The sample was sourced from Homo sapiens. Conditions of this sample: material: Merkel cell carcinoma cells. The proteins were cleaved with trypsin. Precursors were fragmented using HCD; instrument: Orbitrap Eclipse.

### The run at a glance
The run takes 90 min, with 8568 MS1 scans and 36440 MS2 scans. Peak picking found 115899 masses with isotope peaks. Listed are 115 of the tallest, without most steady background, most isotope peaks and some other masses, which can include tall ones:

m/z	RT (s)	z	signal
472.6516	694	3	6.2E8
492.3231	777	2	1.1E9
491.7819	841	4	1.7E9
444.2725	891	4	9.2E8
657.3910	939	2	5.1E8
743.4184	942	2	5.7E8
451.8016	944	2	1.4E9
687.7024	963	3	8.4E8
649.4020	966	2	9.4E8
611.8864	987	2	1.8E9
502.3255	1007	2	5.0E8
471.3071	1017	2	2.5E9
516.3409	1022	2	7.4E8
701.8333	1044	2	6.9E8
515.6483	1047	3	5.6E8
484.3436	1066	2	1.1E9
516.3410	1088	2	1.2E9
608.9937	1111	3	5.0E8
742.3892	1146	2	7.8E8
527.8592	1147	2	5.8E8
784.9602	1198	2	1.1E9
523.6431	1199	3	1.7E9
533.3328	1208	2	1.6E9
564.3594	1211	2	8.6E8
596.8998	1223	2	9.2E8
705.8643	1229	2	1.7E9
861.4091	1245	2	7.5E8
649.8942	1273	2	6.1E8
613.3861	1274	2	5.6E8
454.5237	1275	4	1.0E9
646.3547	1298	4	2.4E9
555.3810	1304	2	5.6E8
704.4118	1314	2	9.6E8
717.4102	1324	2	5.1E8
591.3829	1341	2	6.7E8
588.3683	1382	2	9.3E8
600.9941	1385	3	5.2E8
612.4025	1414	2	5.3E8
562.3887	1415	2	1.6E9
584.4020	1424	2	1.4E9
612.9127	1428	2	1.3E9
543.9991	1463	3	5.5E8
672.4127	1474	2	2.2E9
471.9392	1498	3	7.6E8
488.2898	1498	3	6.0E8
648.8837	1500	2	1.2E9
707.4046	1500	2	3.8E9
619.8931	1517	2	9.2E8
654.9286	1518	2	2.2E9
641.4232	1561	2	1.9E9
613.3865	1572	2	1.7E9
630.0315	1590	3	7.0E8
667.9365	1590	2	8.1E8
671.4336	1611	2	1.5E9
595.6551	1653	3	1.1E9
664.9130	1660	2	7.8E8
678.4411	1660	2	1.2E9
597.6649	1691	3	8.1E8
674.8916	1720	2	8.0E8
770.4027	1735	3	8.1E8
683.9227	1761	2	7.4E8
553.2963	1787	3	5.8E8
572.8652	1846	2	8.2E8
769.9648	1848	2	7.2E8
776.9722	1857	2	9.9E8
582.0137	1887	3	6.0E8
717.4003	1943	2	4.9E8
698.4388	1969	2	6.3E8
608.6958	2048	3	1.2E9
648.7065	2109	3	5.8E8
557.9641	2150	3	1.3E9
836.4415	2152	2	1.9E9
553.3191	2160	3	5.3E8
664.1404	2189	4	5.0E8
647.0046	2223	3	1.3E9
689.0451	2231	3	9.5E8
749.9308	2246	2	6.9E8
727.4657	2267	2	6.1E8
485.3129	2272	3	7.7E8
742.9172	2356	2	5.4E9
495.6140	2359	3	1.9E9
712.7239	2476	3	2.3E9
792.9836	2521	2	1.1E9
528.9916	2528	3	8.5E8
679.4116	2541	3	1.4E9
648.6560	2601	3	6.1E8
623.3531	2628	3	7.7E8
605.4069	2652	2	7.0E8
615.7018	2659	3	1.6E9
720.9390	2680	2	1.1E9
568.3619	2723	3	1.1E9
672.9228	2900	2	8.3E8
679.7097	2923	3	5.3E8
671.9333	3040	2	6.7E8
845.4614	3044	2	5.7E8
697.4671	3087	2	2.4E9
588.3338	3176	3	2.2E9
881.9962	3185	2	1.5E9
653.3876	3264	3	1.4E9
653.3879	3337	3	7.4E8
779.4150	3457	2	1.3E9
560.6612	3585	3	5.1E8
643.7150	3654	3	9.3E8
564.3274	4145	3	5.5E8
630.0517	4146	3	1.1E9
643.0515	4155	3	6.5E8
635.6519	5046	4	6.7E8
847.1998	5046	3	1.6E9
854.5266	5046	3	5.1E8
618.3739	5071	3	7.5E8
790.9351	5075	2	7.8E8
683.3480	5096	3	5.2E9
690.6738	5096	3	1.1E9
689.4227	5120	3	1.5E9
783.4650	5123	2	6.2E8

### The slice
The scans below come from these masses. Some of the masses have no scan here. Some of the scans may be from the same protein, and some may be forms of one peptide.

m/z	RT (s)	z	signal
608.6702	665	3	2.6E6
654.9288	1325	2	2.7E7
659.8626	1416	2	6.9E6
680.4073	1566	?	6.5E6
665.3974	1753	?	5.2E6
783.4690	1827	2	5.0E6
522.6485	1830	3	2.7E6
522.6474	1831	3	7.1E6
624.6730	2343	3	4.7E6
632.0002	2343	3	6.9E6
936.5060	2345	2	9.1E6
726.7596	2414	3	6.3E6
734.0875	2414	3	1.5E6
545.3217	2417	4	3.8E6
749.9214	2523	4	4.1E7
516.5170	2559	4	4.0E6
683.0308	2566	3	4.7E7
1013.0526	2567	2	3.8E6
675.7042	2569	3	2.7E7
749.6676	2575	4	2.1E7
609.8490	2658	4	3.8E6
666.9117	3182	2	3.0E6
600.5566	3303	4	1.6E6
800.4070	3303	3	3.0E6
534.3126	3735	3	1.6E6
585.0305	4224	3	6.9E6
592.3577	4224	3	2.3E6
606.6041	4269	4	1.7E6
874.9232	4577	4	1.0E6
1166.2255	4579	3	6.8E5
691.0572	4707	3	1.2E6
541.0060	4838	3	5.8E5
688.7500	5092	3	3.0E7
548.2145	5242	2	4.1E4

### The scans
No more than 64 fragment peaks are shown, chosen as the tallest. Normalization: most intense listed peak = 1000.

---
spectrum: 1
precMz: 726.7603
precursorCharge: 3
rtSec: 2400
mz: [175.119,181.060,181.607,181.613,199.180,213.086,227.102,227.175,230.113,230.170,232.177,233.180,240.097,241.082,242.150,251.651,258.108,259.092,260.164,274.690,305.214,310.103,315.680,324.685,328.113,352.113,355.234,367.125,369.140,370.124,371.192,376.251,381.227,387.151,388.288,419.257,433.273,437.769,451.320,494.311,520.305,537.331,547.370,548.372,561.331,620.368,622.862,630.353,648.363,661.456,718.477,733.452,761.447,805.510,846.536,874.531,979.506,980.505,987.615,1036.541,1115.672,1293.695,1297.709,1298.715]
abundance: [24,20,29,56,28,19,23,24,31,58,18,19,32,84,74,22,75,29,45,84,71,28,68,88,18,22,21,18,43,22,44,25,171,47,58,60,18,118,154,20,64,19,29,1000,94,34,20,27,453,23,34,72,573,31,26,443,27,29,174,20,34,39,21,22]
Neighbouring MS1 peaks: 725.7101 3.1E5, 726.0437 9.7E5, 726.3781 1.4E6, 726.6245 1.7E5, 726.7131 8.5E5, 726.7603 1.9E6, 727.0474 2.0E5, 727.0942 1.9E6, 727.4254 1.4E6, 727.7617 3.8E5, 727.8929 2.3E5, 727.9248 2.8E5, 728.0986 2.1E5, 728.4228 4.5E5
Fragment ions:
y1	451.320
y2	548.372
y2²⁺	274.690
y3	661.456
y4	718.477
y5	805.510
b1	419.257
b2	520.305
b3	648.363
b4	761.447
b5	874.531
b6	987.615
b7	1115.672
b3-H2O	630.353
a3	620.368
a4	733.452
a5	846.536
int. II-CO	199.180
int. II	227.175
int. TQ	230.113
int. QE-H2O	240.097
int. EE-H2O	241.082
int. QI	242.150
int. QE	258.108
int. EE	259.092
int. QII	355.234
int. QEE-H2O	369.140
int. IQE	371.192
int. QEE	387.151
intact tag	305.214
Putative peptide: [TMTpro]-NTQIIIQEESGIPK[TMTpro]
Reliability: very strong
Not ruled out: n/a
From: Methylmalonyl-CoA mutase, mitochondrial (MMUT, P22033)

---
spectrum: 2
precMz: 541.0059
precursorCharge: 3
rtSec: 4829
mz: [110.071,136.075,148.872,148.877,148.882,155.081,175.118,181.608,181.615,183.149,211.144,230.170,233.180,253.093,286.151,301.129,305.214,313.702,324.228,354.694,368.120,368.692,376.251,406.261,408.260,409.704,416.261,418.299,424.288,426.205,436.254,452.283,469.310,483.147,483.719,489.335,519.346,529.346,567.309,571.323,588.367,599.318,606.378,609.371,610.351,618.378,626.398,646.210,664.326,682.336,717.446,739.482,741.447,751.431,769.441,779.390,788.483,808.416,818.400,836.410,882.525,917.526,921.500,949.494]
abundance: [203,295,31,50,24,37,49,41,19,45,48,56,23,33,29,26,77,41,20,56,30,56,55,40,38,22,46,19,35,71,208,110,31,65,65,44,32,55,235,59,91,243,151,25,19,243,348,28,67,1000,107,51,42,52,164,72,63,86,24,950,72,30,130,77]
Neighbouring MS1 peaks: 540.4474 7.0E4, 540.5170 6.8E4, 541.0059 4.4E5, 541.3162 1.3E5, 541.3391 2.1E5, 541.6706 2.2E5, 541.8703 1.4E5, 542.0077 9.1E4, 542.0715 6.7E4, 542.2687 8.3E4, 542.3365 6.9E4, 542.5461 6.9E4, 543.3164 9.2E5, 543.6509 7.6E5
Fragment ions:
y1	175.118
y3	416.261
y4	529.346
y5	626.398
y5²⁺	313.702
y6	739.482
b1	406.261
b2	519.346
b3	606.378
b4	769.441
b5	882.525
y2-NH3	286.151
y5-NH3	609.371
b3-H2O	588.367
b4-H2O	751.431
a4	741.447
int. LLP	324.228
int. PLLQ	452.283
Imm-Y	136.075
intact tag	305.214
Putative peptide: [TMTpro]-TLSYLLPLLQR
Reliability: very strong
Not ruled out: n/a
From: Probable ATP-dependent RNA helicase DDX28 (DDX28, Q9NUL7)

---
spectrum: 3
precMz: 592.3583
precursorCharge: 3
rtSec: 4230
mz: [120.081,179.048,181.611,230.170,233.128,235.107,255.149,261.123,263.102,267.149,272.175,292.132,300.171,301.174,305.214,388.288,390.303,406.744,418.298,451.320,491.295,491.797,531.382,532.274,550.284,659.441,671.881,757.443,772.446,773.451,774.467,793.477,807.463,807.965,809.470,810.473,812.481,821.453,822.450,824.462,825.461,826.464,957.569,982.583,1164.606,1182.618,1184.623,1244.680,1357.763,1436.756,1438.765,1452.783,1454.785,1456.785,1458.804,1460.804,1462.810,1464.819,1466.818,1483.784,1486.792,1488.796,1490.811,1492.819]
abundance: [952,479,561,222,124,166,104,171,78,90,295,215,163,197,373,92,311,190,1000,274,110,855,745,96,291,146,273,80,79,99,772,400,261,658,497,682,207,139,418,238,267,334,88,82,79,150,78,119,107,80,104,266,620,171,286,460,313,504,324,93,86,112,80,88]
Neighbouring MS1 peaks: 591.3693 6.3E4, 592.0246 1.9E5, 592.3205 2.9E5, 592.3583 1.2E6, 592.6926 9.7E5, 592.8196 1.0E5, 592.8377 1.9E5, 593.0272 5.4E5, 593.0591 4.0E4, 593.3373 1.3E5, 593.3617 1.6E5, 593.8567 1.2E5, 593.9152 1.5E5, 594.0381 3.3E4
Fragment ions:
y1	451.320
y4	812.481
y4²⁺	406.744
y6	982.583
y6²⁺	491.797
y8	1244.680
y9	1357.763
b1	418.298
b2	531.382
b4	793.477
a1	390.303
Imm-F	120.081
intact tag	305.214
Putative peptide: [TMTpro]-ILFDGIPLEK[TMTpro] with a sodium ion in place of a proton (+21.982 Da) (unlocalised)
Reliability: strong
Not ruled out: n/a
From: Methylmalonyl-CoA mutase, mitochondrial (MMUT, P22033)

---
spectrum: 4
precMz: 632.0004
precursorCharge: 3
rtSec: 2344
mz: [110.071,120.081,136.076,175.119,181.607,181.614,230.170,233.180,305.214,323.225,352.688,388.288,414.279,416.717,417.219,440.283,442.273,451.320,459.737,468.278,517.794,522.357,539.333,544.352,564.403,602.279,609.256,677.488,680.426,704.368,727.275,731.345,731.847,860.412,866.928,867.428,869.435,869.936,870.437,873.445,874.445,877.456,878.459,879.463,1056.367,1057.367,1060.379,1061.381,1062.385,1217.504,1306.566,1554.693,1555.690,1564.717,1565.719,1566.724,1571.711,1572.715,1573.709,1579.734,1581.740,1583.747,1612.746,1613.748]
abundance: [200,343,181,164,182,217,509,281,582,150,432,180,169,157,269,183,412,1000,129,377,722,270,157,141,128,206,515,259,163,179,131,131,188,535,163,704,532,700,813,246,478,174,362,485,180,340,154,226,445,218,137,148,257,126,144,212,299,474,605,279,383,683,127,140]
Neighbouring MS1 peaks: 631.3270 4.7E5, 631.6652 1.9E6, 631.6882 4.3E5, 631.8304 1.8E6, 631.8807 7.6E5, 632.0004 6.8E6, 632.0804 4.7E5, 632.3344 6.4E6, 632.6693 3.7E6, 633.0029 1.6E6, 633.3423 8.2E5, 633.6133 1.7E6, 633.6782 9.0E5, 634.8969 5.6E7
Fragment ions:
y1	451.320
y2	564.403
y3	677.488
y6²⁺	517.794
b1	468.278
b4	860.412
b7	1217.504
a1	440.283
Imm-Y	136.076
intact tag	305.214
Putative peptide: [TMTpro]-YYNDYGDIIK[TMTpro] plus a sodium ion in place of a proton (+21.982 Da), site not determined
Reliability: strong
Not ruled out: n/a
From: Cohesin subunit SA-2 (STAG2, Q8N3U4) (or a close relative)

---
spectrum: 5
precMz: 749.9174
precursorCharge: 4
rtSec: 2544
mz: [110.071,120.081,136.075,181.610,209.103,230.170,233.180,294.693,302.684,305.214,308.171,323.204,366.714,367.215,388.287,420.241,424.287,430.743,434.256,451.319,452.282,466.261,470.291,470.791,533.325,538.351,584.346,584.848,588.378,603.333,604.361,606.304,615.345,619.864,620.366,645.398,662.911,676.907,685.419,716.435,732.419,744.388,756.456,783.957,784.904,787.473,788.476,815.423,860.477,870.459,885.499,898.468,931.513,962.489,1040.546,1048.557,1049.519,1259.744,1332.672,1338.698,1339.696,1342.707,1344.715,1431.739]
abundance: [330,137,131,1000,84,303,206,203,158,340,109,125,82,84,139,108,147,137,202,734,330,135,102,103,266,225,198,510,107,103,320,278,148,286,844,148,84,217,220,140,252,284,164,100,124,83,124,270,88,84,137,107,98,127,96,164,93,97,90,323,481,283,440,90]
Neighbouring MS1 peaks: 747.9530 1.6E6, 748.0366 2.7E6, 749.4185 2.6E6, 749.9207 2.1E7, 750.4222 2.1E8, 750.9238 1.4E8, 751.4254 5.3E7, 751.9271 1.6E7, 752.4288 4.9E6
Fragment ions:
y1	451.319
y2	588.378
y2²⁺	294.693
y3	645.398
y3²⁺	323.204
y4	716.435
y5	787.473
b1	434.256
b2	533.325
b3	604.361
b4	732.419
b5	860.477
b6	931.513
b18²⁺	1048.557
int. VHA	308.171
Imm-H	110.071
intact tag	305.214
y5 13C	788.476
Putative peptide: [TMTpro]-EVAQQAVDADVHAVGISTLAAGHK[TMTpro] with an M+1 precursor
Reliability: very strong
Not ruled out: n/a
From: Methylmalonyl-CoA mutase, mitochondrial (MMUT, P22033)

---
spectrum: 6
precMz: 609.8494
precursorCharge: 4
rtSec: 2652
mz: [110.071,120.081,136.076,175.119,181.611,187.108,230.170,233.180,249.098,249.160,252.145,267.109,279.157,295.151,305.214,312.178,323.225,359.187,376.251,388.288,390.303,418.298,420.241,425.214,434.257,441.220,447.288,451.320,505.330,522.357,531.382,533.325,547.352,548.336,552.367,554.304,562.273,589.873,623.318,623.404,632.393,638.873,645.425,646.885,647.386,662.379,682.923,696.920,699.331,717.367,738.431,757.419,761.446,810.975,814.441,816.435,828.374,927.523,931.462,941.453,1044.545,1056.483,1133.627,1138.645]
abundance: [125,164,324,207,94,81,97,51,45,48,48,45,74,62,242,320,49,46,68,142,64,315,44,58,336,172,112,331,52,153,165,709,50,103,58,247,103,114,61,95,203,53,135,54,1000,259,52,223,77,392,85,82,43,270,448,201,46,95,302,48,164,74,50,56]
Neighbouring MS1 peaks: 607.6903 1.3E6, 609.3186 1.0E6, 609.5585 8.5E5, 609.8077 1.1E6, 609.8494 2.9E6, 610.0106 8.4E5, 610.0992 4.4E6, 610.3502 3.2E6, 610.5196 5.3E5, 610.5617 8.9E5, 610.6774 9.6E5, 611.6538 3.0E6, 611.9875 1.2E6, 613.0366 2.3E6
Fragment ions:
y1	175.119
y2	312.178
y3	441.220
y4	554.304
y5	717.367
y5²⁺	359.187
y6	816.435
y7	931.462
y8	1044.545
b1	434.257
b2	533.325
b3	632.393
b5²⁺	589.873
b6²⁺	647.386
b7²⁺	696.920
b9²⁺	810.975
y2-NH3	295.151
b6-NH3²⁺	638.873
a2	505.330
int. EH-H2O	249.098
int. EH	267.109
int. NK[TMTpro]	547.352
int. K[TMTpro]D	548.336
int. NK[TMTpro]D	662.379
int. VNK[TMTpro]D	761.446
Imm-H	110.071
Imm-Y	136.076
intact tag	305.214
Putative peptide: [TMTpro]-EVVNK[TMTpro]DVLDVYIEHR
Reliability: very strong
Not ruled out: n/a
From: DNA replication licensing factor MCM7 (MCM7, P33993)

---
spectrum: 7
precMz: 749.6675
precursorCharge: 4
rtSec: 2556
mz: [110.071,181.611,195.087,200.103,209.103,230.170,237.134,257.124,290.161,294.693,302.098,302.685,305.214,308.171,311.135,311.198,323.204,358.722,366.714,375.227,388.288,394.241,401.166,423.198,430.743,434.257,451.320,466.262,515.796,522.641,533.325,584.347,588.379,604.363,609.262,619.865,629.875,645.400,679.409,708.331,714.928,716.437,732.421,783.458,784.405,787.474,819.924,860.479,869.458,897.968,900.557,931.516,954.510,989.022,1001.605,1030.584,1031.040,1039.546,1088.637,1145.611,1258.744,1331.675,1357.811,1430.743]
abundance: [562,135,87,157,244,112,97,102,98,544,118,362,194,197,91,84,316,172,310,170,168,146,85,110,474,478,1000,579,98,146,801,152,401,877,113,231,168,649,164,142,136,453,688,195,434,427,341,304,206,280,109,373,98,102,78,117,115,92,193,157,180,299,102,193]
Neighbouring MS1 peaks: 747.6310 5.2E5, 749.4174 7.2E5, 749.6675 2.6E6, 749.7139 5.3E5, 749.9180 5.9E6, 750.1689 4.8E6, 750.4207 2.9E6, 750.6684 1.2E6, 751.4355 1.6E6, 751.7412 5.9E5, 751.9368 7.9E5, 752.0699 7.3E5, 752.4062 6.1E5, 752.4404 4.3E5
Fragment ions:
y1	451.320
y2	588.379
y2²⁺	294.693
y3	645.400
y3²⁺	323.204
y4	716.437
y4²⁺	358.722
y5	787.474
y5²⁺	394.241
y6	900.557
y7	1001.605
y8	1088.637
y10	1258.744
y10²⁺	629.875
y11	1357.811
y11²⁺	679.409
y12²⁺	714.928
y13²⁺	783.458
y13³⁺	522.641
b1	434.257
b2	533.325
b3	604.363
b4	732.421
b5	860.479
b6	931.516
b7	1030.584
b8	1145.611
b10	1331.675
b11	1430.743
b12²⁺	784.405
b13²⁺	819.924
b14²⁺	869.458
b15²⁺	897.968
b16²⁺	954.510
b17-H2O²⁺	989.022
b18-H2O²⁺	1039.546
int. GH	195.087
int. AQ	200.103
int. HA	209.103
int. VH	237.134
int. QQ	257.124
int. DAD	302.098
int. VHA	308.171
int. VDAD	401.166
int. ADVH	423.198
Imm-H	110.071
intact tag	305.214
Putative peptide: [TMTpro]-EVAQQAVDADVHAVGISTLAAGHK[TMTpro]
Reliability: very strong
Not ruled out: n/a
From: Methylmalonyl-CoA mutase, mitochondrial (MMUT, P22033)

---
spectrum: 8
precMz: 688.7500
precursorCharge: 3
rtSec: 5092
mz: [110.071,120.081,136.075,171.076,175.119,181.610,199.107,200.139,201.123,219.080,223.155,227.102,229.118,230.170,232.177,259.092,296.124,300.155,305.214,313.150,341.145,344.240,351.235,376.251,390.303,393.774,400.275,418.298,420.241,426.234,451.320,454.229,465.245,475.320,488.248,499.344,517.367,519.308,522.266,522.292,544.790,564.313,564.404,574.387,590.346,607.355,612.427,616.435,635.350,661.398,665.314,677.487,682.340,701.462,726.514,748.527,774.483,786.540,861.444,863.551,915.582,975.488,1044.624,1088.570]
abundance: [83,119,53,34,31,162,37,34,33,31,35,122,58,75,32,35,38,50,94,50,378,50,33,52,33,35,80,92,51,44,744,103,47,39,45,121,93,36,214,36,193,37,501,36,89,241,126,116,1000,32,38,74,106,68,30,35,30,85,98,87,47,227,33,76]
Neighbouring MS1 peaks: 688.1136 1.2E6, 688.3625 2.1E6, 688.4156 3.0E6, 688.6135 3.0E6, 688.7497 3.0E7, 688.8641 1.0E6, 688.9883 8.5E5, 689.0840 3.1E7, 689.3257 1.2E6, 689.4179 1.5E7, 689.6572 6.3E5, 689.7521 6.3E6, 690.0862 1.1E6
Fragment ions:
y1	451.320
y2	564.404
y3	701.462
y3²⁺	351.235
b1	418.298
b2	517.367
b3	616.435
b5	786.540
b6	915.582
b7	1044.624
a1	390.303
int. AVE	300.155
Imm-H	110.071
Imm-F	120.081
intact tag	305.214
Putative peptide: [TMTpro]-LVVAVEEAFTHIK[TMTpro]
Reliability: very strong
Not ruled out: n/a
From: Vang-like protein 2 (VANGL2, Q9ULK5)

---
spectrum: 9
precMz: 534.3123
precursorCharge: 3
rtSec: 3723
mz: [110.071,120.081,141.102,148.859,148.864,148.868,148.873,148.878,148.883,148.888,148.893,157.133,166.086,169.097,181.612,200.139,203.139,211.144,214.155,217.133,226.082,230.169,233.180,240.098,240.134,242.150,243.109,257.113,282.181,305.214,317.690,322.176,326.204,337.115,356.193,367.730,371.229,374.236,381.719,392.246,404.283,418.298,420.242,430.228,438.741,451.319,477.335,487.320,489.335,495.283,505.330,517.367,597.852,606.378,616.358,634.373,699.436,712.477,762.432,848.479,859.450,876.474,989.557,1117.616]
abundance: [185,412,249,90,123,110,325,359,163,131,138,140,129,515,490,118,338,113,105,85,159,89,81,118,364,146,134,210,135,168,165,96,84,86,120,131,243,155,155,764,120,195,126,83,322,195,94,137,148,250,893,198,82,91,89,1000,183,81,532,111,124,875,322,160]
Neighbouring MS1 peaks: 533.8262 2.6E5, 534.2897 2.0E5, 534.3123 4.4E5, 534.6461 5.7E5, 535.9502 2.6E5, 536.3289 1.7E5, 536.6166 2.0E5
Fragment ions:
y2	203.139
y4	371.229
b1	392.246
b2	505.330
b3	634.373
b4	762.432
b5	876.474
b6	989.557
b7	1117.616
b2-H2O	487.320
b3-H2O	616.358
b5-NH3	859.450
a2	477.335
a3	606.378
a5	848.479
int. PAA	240.134
int. LPA	282.181
int. QNI	356.193
intact tag	305.214
Putative peptide: [TMTpro]-SLEQNIQLPAAL
Reliability: very strong
Not ruled out: n/a
From: DNA replication licensing factor MCM7 (MCM7, P33993)

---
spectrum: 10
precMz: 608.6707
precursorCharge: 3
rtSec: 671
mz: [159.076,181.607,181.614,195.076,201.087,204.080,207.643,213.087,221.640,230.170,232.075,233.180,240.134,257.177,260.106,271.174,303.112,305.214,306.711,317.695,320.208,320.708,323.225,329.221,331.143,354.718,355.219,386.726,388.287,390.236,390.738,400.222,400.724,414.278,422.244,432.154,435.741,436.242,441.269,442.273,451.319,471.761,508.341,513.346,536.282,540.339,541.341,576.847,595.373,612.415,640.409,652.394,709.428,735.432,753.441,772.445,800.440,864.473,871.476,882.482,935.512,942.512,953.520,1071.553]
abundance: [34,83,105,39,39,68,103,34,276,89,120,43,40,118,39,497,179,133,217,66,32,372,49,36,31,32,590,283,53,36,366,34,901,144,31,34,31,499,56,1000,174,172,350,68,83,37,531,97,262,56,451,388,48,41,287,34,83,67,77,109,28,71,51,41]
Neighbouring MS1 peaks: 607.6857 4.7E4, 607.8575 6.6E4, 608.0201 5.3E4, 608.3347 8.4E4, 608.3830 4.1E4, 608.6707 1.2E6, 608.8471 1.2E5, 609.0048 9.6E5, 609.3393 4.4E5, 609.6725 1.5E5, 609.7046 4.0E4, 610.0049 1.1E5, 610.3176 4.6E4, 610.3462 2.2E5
Fragment ions:
y1	451.319
y2	508.341
y3	595.373
y4	652.394
y5	753.441
y6	882.482
y7	953.520
b1	442.273
b1²⁺	221.640
b2	541.341
b2²⁺	271.174
b3	640.409
b3²⁺	320.708
b4	800.440
b4²⁺	400.724
b5	871.476
b5²⁺	436.242
b6	942.512
b6²⁺	471.761
b7	1071.553
b7²⁺	536.282
y4-H2O²⁺	317.695
y5-H2O	735.432
y6-H2O	864.473
y7-H2O	935.512
a1	414.278
a2	513.346
a3	612.415
a4	772.445
int. TG	159.076
int. AE	201.087
int. C[Carbamidomethyl]A-CO	204.080
int. C[Carbamidomethyl]A	232.075
int. VC[Carbamidomethyl]	260.106
int. C[Carbamidomethyl]AA	303.112
int. VC[Carbamidomethyl]A	331.143
int. C[Carbamidomethyl]AAE	432.154
intact tag	305.214
Putative peptide: [TMTpro]-HVVC[Carbamidomethyl]AAETGSGK[TMTpro]
Reliability: very strong
Not ruled out: n/a
From: Probable ATP-dependent RNA helicase DDX28 (DDX28, Q9NUL7)

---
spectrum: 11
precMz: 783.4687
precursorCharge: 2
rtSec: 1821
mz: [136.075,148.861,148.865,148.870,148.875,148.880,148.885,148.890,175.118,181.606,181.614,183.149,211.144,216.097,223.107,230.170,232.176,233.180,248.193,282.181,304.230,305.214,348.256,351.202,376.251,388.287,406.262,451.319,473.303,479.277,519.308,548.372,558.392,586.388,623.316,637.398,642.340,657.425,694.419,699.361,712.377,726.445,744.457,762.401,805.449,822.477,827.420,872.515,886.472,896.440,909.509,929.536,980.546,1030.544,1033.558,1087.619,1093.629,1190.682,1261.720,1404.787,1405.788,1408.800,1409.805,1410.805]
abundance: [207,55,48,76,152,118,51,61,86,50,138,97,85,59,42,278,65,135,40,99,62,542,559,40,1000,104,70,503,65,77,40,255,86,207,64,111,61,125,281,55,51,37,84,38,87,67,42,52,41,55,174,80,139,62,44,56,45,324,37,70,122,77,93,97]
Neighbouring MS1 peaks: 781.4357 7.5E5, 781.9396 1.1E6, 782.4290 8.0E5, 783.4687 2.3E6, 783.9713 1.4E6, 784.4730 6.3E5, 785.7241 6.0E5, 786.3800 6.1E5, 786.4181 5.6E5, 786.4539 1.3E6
Fragment ions:
y1	451.319
y2	637.398
y3	694.419
y4	822.477
y5	909.509
y6	980.546
y7	1093.629
y8	1190.682
b1	376.251
b2	473.303
b3	586.388
b4	657.425
b5	744.457
b6	872.515
b7	929.536
y4-NH3	805.449
b5-H2O	726.445
a1	348.256
a3	558.392
int. PL-CO	183.149
int. PL	211.144
int. SQ	216.097
int. PLA	282.181
intact tag	305.214
Putative peptide: [TMTpro]-APLASQGWK[TMTpro]
Reliability: very strong
Not ruled out: n/a
From: Probable ATP-dependent RNA helicase DDX28 (DDX28, Q9NUL7)

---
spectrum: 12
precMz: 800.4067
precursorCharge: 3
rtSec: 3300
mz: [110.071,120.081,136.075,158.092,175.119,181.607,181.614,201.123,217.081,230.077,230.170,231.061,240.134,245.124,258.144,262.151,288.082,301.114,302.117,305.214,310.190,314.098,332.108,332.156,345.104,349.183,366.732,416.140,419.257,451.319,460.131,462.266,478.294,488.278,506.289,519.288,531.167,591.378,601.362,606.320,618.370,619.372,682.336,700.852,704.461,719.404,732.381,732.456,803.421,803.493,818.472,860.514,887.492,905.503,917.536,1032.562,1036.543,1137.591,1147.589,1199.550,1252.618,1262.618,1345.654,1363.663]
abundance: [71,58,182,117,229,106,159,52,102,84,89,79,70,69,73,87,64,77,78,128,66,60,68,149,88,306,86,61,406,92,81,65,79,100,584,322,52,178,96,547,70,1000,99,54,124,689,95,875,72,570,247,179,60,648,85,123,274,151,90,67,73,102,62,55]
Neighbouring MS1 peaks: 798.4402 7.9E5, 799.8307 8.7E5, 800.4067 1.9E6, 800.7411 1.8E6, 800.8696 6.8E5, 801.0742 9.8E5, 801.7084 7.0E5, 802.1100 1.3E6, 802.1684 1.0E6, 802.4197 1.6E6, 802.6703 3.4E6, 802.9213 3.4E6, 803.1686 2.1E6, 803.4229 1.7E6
Fragment ions:
y1	175.119
y2	262.151
y3	349.183
y4	462.266
y5	519.288
y6	606.320
y7	719.404
y8	818.472
y9	905.503
y10	1036.543
y11	1137.591
y12	1252.618
b1	419.257
b2	506.289
b3	619.372
b4	732.456
b5	803.493
b6	860.514
b7	917.536
b8	1032.562
b9	1147.589
b10	1262.618
b11	1363.663
y1-NH3	158.092
y2-NH3	245.124
y3-NH3	332.156
y9-H2O	887.492
b2-H2O	488.278
b3-H2O	601.362
b11-H2O	1345.654
a2	478.294
a3	591.378
a4	704.461
int. SL	201.123
int. DT	217.081
int. GGD	230.077
int. DD	231.061
int. ISG-H2O	240.134
int. ISG	258.144
int. GDD	288.082
int. AGGD	301.114
int. DDT-H2O	314.098
int. DDT	332.108
int. GGDD	345.104
intact tag	305.214
Putative peptide: [TMTpro]-NSLLAGGDDDTMSVISGISSR
Reliability: very strong
Not ruled out: n/a
From: Cohesin subunit SA-2 (STAG2, Q8N3U4)

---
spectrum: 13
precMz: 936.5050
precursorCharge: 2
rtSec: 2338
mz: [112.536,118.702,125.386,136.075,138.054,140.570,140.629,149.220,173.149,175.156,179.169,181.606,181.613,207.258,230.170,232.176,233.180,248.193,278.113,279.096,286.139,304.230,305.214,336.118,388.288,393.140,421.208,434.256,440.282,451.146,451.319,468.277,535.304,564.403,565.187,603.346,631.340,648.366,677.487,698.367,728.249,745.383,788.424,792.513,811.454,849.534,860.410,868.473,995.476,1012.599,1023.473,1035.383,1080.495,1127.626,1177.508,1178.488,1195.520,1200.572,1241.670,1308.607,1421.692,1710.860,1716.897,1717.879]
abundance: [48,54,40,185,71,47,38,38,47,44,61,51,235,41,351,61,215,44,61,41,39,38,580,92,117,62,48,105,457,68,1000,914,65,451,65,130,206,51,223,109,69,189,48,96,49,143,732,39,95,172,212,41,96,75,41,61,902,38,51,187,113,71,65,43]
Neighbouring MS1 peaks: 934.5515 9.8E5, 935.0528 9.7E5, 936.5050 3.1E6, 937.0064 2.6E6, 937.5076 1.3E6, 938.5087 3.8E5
Compared with scan 4, the neutral mass is about 21.98 Da lighter. Shared peaks include scan 4's b1, b4, y1, y2 and y3. Moved by the same mass: scan 4's b7 to 1195.520.
Fragment ions:
y1	451.319
y2	564.403
y3	677.487
y4	792.513
y5	849.534
y6	1012.599
y7	1127.626
y8	1241.670
b1	468.277
b2	631.340
b3	745.383
b4	860.410
b5	1023.473
b6	1080.495
b7	1195.520
b8	1308.607
b9	1421.692
b7-H2O	1177.508
b7-NH3	1178.488
a1	440.282
a2	603.346
a5	995.476
int. YN	278.113
int. DY	279.096
int. GDI	286.139
int. DYG	336.118
int. YND	393.140
int. DYGD	451.146
Imm-Y	136.075
intact tag	305.214
Putative peptide: [TMTpro]-YYNDYGDIIK[TMTpro]
Reliability: very strong
Not ruled out: n/a
From: Cohesin subunit SA-2 (STAG2, Q8N3U4) (or a close relative)

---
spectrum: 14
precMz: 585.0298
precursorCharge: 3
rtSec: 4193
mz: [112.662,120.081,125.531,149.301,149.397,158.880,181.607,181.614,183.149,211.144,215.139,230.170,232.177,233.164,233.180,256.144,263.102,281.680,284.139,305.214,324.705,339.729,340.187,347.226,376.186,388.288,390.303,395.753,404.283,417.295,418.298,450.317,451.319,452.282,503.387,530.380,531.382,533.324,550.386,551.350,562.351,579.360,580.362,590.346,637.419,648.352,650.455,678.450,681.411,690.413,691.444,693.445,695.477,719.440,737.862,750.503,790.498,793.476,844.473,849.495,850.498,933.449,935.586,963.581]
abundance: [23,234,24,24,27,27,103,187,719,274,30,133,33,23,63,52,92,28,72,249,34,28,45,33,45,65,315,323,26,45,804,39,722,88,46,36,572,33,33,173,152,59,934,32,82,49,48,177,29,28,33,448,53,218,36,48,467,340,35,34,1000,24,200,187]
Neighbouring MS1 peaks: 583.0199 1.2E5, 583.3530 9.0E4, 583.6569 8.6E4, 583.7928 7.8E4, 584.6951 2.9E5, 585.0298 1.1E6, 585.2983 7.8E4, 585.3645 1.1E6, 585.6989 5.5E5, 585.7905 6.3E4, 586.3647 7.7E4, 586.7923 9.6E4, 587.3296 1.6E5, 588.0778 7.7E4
Compared with scan 3, this peptide measures about 21.99 Da lighter. Shared peaks include that scan's b1, b2, b4 and y1. Moved by the same mass, divided by the ion's charge: scan 3's y4 to 790.498, y4²⁺ to 395.753.
Fragment ions:
y1	451.319
y2	580.362
y3	693.445
y3²⁺	347.226
y4	790.498
y4²⁺	395.753
b1	418.298
b2	531.382
b3	678.450
b4	793.476
b5	850.498
b6	963.581
y2-H2O	562.351
y2-H2O²⁺	281.680
a1	390.303
a2	503.387
a3	650.455
a6	935.586
int. IP-CO	183.149
int. IP	211.144
int. FD	263.102
int. PLE	340.187
int. LFD	376.186
Imm-F	120.081
intact tag	305.214
Putative peptide: [TMTpro]-ILFDGIPLEK[TMTpro]
Reliability: very strong
Not ruled out: n/a
From: Methylmalonyl-CoA mutase, mitochondrial (MMUT, P22033)

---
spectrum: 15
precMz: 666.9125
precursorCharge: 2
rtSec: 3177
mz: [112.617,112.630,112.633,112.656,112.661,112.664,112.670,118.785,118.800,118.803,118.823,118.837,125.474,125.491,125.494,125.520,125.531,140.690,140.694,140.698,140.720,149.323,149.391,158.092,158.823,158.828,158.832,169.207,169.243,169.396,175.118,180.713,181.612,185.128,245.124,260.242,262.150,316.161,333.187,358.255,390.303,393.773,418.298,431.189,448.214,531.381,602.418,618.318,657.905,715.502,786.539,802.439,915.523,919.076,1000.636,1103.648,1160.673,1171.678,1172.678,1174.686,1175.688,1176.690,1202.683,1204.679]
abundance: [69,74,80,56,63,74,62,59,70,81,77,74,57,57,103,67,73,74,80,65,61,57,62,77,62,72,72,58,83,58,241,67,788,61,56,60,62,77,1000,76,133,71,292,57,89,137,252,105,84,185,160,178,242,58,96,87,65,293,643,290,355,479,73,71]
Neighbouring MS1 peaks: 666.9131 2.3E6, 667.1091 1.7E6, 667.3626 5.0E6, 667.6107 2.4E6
Fragment ions:
y1	175.118
y2	262.150
y3	333.187
y4	448.214
y6	618.318
y8	802.439
y9	915.523
b1	418.298
b2	531.381
b3	602.418
b4	715.502
b5	786.539
b7	1000.636
y1-NH3	158.092
y2-NH3	245.124
y3-NH3	316.161
y4-NH3	431.189
a1	390.303
precursor-H2O²⁺	657.905
Putative peptide: [TMTpro]-ILALAVDASR
Reliability: very strong
Not ruled out: n/a
From: Methylmalonyl-CoA mutase, mitochondrial (MMUT, P22033)

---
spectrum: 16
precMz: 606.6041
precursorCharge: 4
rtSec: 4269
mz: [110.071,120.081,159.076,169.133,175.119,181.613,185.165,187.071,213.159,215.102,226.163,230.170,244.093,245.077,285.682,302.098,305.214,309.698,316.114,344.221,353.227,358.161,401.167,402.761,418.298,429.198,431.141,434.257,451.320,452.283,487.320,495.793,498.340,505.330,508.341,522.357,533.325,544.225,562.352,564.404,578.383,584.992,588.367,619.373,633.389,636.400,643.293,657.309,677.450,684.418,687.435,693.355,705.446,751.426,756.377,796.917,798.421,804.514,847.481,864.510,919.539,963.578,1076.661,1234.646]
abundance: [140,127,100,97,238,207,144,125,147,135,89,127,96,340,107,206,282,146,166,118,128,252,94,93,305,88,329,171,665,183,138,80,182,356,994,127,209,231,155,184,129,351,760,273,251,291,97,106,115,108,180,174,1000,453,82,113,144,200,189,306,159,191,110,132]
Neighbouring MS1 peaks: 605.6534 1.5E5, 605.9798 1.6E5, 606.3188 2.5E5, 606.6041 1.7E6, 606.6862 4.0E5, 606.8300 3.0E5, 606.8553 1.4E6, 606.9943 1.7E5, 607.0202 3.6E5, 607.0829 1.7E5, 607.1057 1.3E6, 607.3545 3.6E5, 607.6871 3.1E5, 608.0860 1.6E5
Fragment ions:
y1	451.320
y1²⁺	226.163
y2	508.341
y3	636.400
y4	751.426
y5	864.510
y6	963.578
y7	1076.661
b1	418.298
b2	505.330
b4	705.446
b5	804.514
b6	919.539
b9	1234.646
y3-NH3	619.373
y5-NH3	847.481
b2-H2O	487.320
b3-H2O	588.367
b4-H2O	687.435
a3	578.383
a4	677.450
int. DA-CO	159.076
int. IV-CO	185.165
int. DA	187.071
int. IV	213.159
int. VD	215.102
int. DQ	244.093
int. DE	245.077
int. DAD	302.098
int. ADE	316.114
int. DEI	358.161
int. VDAD	401.167
int. ADEI	429.198
int. DADE	431.141
intact tag	305.214
Putative peptide: [TMTpro]-LSTVVDADEIIVLDQGK[TMTpro]
Reliability: very strong
Not ruled out: n/a
From: Iron-sulfur clusters transporter ABCB7, mitochondrial (ABCB7, O75027)

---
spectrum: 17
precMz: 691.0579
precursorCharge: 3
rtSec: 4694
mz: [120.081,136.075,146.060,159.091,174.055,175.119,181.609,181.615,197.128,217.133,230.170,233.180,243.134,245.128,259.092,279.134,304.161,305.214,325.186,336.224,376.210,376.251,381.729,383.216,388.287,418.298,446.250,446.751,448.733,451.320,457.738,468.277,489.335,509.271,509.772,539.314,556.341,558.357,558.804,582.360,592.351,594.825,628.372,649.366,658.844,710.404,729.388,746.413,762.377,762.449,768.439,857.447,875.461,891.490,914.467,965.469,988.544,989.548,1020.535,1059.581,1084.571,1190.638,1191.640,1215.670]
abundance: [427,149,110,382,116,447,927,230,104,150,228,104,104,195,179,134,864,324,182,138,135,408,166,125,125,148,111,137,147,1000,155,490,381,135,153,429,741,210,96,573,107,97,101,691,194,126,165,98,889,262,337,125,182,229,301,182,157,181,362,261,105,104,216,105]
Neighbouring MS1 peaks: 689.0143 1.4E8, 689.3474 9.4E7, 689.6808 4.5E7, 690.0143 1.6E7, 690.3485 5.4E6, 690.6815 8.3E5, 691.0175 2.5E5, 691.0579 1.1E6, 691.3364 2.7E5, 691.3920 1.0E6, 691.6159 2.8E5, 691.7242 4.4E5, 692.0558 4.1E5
Fragment ions:
y1	451.320
y2	582.360
y3	768.439
b1	376.251
b2	489.335
b3	649.366
b4	762.449
b5	891.490
b6	1020.535
b8	1190.638
y3-NH3²⁺	376.210
Imm-W	159.091
intact tag	305.214
Putative peptide: [TMTpro]-AIC[Carbamidomethyl]IEEIGIWMK[TMTpro]
Reliability: very strong
Not ruled out: n/a
From: Cohesin subunit SA-2 (STAG2, Q8N3U4)

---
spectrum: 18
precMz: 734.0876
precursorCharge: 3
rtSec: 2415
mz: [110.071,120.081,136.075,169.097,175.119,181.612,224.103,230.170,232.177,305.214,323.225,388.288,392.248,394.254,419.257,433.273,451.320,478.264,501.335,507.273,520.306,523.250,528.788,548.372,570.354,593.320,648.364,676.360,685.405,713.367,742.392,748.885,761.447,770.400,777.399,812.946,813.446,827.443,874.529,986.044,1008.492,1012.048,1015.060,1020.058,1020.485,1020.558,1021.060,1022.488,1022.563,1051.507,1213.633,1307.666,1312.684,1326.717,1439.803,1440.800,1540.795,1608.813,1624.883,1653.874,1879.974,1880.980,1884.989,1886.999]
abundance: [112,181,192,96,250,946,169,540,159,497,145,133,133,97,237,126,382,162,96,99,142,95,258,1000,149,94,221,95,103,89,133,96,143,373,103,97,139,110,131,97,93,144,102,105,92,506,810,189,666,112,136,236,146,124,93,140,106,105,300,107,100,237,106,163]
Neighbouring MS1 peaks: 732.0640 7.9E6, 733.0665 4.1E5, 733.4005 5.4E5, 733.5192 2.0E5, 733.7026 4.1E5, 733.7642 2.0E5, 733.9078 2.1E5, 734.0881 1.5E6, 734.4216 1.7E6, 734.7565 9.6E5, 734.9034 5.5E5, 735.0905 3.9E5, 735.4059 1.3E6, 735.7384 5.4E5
Compared with scan 1, this peptide measures about 21.98 Da heavier. Recurring here: scan 1's b1, b2, b3, b4, b5, y1 and y2.
Fragment ions:
y1	451.320
y2	548.372
y8	1213.633
y9	1326.717
y10	1439.803
b1	419.257
b2	520.306
b3	648.364
b4	761.447
b5	874.529
y5-H2O²⁺	394.254
intact tag	305.214
y10 13C	1440.800
Putative peptide: [TMTpro]-NTQIIIQEESGIPK[TMTpro] + a sodium ion in place of a proton (+21.982 Da) (site open)
Reliability: strong
Not ruled out: n/a
From: Methylmalonyl-CoA mutase, mitochondrial (MMUT, P22033)

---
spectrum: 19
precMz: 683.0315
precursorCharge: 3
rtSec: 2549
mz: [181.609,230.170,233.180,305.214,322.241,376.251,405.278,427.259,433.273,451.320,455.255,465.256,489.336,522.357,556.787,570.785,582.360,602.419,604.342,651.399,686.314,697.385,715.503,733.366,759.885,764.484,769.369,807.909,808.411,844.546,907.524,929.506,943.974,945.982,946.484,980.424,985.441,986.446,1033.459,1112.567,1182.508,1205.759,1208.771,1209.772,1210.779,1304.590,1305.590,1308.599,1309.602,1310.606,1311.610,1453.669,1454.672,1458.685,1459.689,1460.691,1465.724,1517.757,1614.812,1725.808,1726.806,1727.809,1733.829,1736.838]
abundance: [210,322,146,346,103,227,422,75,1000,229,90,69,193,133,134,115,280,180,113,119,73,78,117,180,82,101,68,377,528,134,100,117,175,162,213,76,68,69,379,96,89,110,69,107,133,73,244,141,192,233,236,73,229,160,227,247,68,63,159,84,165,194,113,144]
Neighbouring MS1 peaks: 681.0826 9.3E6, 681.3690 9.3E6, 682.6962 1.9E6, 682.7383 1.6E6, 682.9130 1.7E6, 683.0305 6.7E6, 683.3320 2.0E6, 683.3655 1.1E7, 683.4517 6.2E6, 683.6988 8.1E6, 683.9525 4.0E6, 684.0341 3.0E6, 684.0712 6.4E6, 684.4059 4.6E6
Fragment ions:
y1	451.320
y2	582.360
y3	697.385
y5	907.524
y10	1517.757
y11	1614.812
y11²⁺	807.909
b1	433.273
b10	1465.724
a1	405.278
intact tag	305.214
y11²⁺ 13C	808.411
Putative peptide: [TMTpro]-QPPSQFEPLDMK[TMTpro] plus a sodium ion in place of a proton (+21.982 Da), site not determined
Reliability: strong
Not ruled out: n/a
From: DNA replication licensing factor MCM7 (MCM7, P33993)

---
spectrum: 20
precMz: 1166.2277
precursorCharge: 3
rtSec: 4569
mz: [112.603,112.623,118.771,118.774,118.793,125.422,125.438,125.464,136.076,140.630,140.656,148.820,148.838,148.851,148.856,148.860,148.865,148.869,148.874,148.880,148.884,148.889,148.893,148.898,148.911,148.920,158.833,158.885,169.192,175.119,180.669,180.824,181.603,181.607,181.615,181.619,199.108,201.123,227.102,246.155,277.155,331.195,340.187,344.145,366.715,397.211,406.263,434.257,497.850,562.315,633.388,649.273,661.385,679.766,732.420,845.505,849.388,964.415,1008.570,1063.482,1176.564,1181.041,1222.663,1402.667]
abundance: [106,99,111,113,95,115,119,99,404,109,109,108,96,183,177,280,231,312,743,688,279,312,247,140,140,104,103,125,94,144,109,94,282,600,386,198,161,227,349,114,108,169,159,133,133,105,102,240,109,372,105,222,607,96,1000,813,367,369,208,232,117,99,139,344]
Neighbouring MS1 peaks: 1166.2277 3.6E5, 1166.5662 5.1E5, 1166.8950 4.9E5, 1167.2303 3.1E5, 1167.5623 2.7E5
Fragment ions:
y1	175.119
y2	246.155
y5	649.273
y7	849.388
y8	964.415
y9	1063.482
y10	1176.564
y12	1402.667
b1	434.257
b2	562.315
b3	661.385
b4	732.420
b5	845.505
b6	1008.570
b8	1222.663
a1	406.263
a3	633.388
int. PEL	340.187
int. DLD	344.145
Imm-Y	136.076
Putative peptide: [TMTpro]-EQVALYVDLDDVAEDDPELVDSIC[Carbamidomethyl]ENAR
Reliability: very strong
Not ruled out: n/a
From: DNA replication licensing factor MCM7 (MCM7, P33993)

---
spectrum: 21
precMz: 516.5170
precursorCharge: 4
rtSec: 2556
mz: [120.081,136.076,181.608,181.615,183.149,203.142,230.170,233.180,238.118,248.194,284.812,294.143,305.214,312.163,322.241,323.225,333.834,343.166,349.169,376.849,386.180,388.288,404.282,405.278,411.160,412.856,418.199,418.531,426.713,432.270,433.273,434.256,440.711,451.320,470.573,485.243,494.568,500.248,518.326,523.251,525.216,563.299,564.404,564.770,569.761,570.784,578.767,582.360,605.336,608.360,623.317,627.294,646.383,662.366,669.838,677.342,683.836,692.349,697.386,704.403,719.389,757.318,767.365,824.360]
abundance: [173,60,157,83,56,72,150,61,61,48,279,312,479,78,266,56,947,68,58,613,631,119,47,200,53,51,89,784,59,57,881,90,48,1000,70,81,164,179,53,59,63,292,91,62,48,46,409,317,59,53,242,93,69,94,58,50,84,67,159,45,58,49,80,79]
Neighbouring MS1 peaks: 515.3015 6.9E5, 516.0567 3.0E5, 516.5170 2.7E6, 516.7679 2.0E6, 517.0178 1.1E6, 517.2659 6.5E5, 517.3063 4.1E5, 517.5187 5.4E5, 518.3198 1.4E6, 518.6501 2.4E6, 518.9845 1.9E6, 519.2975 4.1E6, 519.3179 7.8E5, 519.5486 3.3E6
Fragment ions:
y1	451.320
y2	582.360
y3	697.386
y10²⁺	767.365
b1	433.273
a1	405.278
Imm-F	120.081
intact tag	305.214
Putative peptide: [TMTpro]-QPPSQFEPLDMK[TMTpro] with a calcium ion in place of two protons (+37.947 Da); the site is not settled
Reliability: weak
Not ruled out: n/a
From: DNA replication licensing factor MCM7 (MCM7, P33993), if the peptide is right

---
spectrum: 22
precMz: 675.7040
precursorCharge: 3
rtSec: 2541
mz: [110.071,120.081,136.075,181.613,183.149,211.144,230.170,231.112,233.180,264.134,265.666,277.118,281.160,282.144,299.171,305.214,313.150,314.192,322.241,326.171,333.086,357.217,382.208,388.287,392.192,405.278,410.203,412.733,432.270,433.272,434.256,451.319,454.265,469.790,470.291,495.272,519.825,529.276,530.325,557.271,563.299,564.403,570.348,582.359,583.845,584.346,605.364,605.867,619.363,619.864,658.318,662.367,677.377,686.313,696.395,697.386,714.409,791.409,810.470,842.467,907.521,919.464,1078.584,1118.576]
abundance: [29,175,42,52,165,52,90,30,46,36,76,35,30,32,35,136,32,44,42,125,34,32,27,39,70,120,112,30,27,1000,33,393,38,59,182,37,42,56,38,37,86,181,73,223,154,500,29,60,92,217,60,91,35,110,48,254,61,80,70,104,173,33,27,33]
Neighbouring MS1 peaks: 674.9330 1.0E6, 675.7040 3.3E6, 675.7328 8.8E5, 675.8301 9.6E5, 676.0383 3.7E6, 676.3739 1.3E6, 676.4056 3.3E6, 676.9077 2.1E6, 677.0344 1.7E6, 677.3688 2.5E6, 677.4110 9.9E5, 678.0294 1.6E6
Against scan 19, the neutral mass is about 21.98 Da lighter. The peaks in common include that scan's b1, y1, y2, y3 and y5.
Fragment ions:
y1	451.319
y2	582.359
y3	697.386
y4	810.470
y5	907.521
y5²⁺	454.265
b1	433.272
b2	530.325
b4	714.409
b5	842.467
b7	1118.576
b4-H2O	696.395
a1	405.278
int. PL-CO	183.149
int. PL	211.144
int. PPS-H2O	264.134
int. FE	277.118
int. PPS	282.144
int. PSQ	313.150
int. PLD	326.171
int. PPSQ	410.203
int. PPSQF	557.271
int. PPSQFE	686.313
Imm-F	120.081
intact tag	305.214
Putative peptide: [TMTpro]-QPPSQFEPLDMK[TMTpro]
Reliability: very strong
Not ruled out: n/a
From: DNA replication licensing factor MCM7 (MCM7, P33993)

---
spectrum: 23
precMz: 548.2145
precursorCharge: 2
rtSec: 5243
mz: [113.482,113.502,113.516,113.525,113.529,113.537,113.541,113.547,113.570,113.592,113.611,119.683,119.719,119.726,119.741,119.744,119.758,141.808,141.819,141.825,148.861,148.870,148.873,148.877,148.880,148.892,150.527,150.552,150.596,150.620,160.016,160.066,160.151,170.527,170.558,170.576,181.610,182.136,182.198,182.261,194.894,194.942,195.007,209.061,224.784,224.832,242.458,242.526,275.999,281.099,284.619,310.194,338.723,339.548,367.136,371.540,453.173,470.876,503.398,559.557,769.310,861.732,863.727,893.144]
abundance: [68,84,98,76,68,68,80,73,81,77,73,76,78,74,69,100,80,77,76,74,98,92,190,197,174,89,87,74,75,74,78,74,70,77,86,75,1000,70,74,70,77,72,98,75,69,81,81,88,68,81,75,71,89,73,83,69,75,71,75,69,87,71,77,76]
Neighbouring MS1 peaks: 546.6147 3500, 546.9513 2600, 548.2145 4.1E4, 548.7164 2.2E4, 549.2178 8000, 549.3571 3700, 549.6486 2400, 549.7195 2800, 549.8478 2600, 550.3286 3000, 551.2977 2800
Fragment ions: none made
Putative peptide: no reliable match

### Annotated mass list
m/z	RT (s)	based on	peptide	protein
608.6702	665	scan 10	[TMTpro]-HVVC[Carbamidomethyl]AAETGSGK[TMTpro]	DDX28
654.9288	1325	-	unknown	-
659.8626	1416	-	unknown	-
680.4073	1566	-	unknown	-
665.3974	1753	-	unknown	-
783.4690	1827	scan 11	[TMTpro]-APLASQGWK[TMTpro]	DDX28
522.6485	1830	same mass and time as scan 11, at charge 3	[TMTpro]-APLASQGWK[TMTpro]	DDX28
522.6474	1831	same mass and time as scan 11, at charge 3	[TMTpro]-APLASQGWK[TMTpro]	DDX28
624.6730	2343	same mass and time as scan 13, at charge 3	[TMTpro]-YYNDYGDIIK[TMTpro]	STAG2 (or a close relative)
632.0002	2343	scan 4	[TMTpro]-YYNDYGDIIK[TMTpro] plus a sodium ion in place of a proton (+21.982 Da), site not determined	STAG2 (or a close relative)
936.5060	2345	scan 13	[TMTpro]-YYNDYGDIIK[TMTpro]	STAG2 (or a close relative)
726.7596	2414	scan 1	[TMTpro]-NTQIIIQEESGIPK[TMTpro]	MMUT
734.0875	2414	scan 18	[TMTpro]-NTQIIIQEESGIPK[TMTpro] with a sodium ion in place of a proton (+21.982 Da) (unlocalised)	MMUT
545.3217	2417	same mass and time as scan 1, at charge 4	[TMTpro]-NTQIIIQEESGIPK[TMTpro]	MMUT
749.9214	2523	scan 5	[TMTpro]-EVAQQAVDADVHAVGISTLAAGHK[TMTpro] with an M+1 precursor	MMUT
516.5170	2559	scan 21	[TMTpro]-QPPSQFEPLDMK[TMTpro] with a calcium ion in place of two protons (+37.947 Da); the site is not settled (only a guess)	MCM7, if the peptide is right
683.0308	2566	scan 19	[TMTpro]-QPPSQFEPLDMK[TMTpro] with a sodium ion in place of a proton (+21.982 Da); the site is not settled	MCM7
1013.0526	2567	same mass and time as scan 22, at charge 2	[TMTpro]-QPPSQFEPLDMK[TMTpro]	MCM7
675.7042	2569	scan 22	[TMTpro]-QPPSQFEPLDMK[TMTpro]	MCM7
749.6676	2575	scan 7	[TMTpro]-EVAQQAVDADVHAVGISTLAAGHK[TMTpro]	MMUT
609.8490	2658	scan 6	[TMTpro]-EVVNK[TMTpro]DVLDVYIEHR	MCM7
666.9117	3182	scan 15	[TMTpro]-ILALAVDASR	MMUT
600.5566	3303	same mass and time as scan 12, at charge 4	[TMTpro]-NSLLAGGDDDTMSVISGISSR	STAG2
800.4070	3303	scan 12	[TMTpro]-NSLLAGGDDDTMSVISGISSR	STAG2
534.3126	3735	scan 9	[TMTpro]-SLEQNIQLPAAL	MCM7
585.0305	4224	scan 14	[TMTpro]-ILFDGIPLEK[TMTpro]	MMUT
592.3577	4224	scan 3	[TMTpro]-ILFDGIPLEK[TMTpro] with a sodium ion in place of a proton (+21.982 Da); the site is not settled	MMUT
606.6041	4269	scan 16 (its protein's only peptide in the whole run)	[TMTpro]-LSTVVDADEIIVLDQGK[TMTpro]	ABCB7 (rests on one peptide)
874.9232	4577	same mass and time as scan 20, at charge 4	[TMTpro]-EQVALYVDLDDVAEDDPELVDSIC[Carbamidomethyl]ENAR	MCM7
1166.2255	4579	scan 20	[TMTpro]-EQVALYVDLDDVAEDDPELVDSIC[Carbamidomethyl]ENAR	MCM7
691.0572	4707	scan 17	[TMTpro]-AIC[Carbamidomethyl]IEEIGIWMK[TMTpro]	STAG2
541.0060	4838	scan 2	[TMTpro]-TLSYLLPLLQR	DDX28
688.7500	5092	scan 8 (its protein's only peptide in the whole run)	[TMTpro]-LVVAVEEAFTHIK[TMTpro]	VANGL2 (rests on one peptide)
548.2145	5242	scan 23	unknown	-

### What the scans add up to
- Scans 1, 3, 5, 7, 14, 15 and 18: 4 peptides of Methylmalonyl-CoA mutase, mitochondrial (MMUT, P22033). These scans cover residues 172-181, 407-420, 548-557 and 656-679 of its 750 residues.
- Scans 2, 10 and 11: 3 peptides of Probable ATP-dependent RNA helicase DDX28 (DDX28, Q9NUL7). These scans cover residues 90-98 and 167-189 of its 540 residues.
- Scans 4, 12, 13 and 17: 3 peptides of Cohesin subunit SA-2 (STAG2, Q8N3U4). These scans cover residues 306-317, 892-901 and 1046-1066 of its 1231 residues. 1 of the peptides could also come from a close relative.
- Scans 6, 9, 19, 20 and 22: 4 peptides of DNA replication licensing factor MCM7 (MCM7, P33993). These scans cover residues 44-71, 92-106, 500-511 and 546-557 of its 719 residues. Scan 21 may belong here too.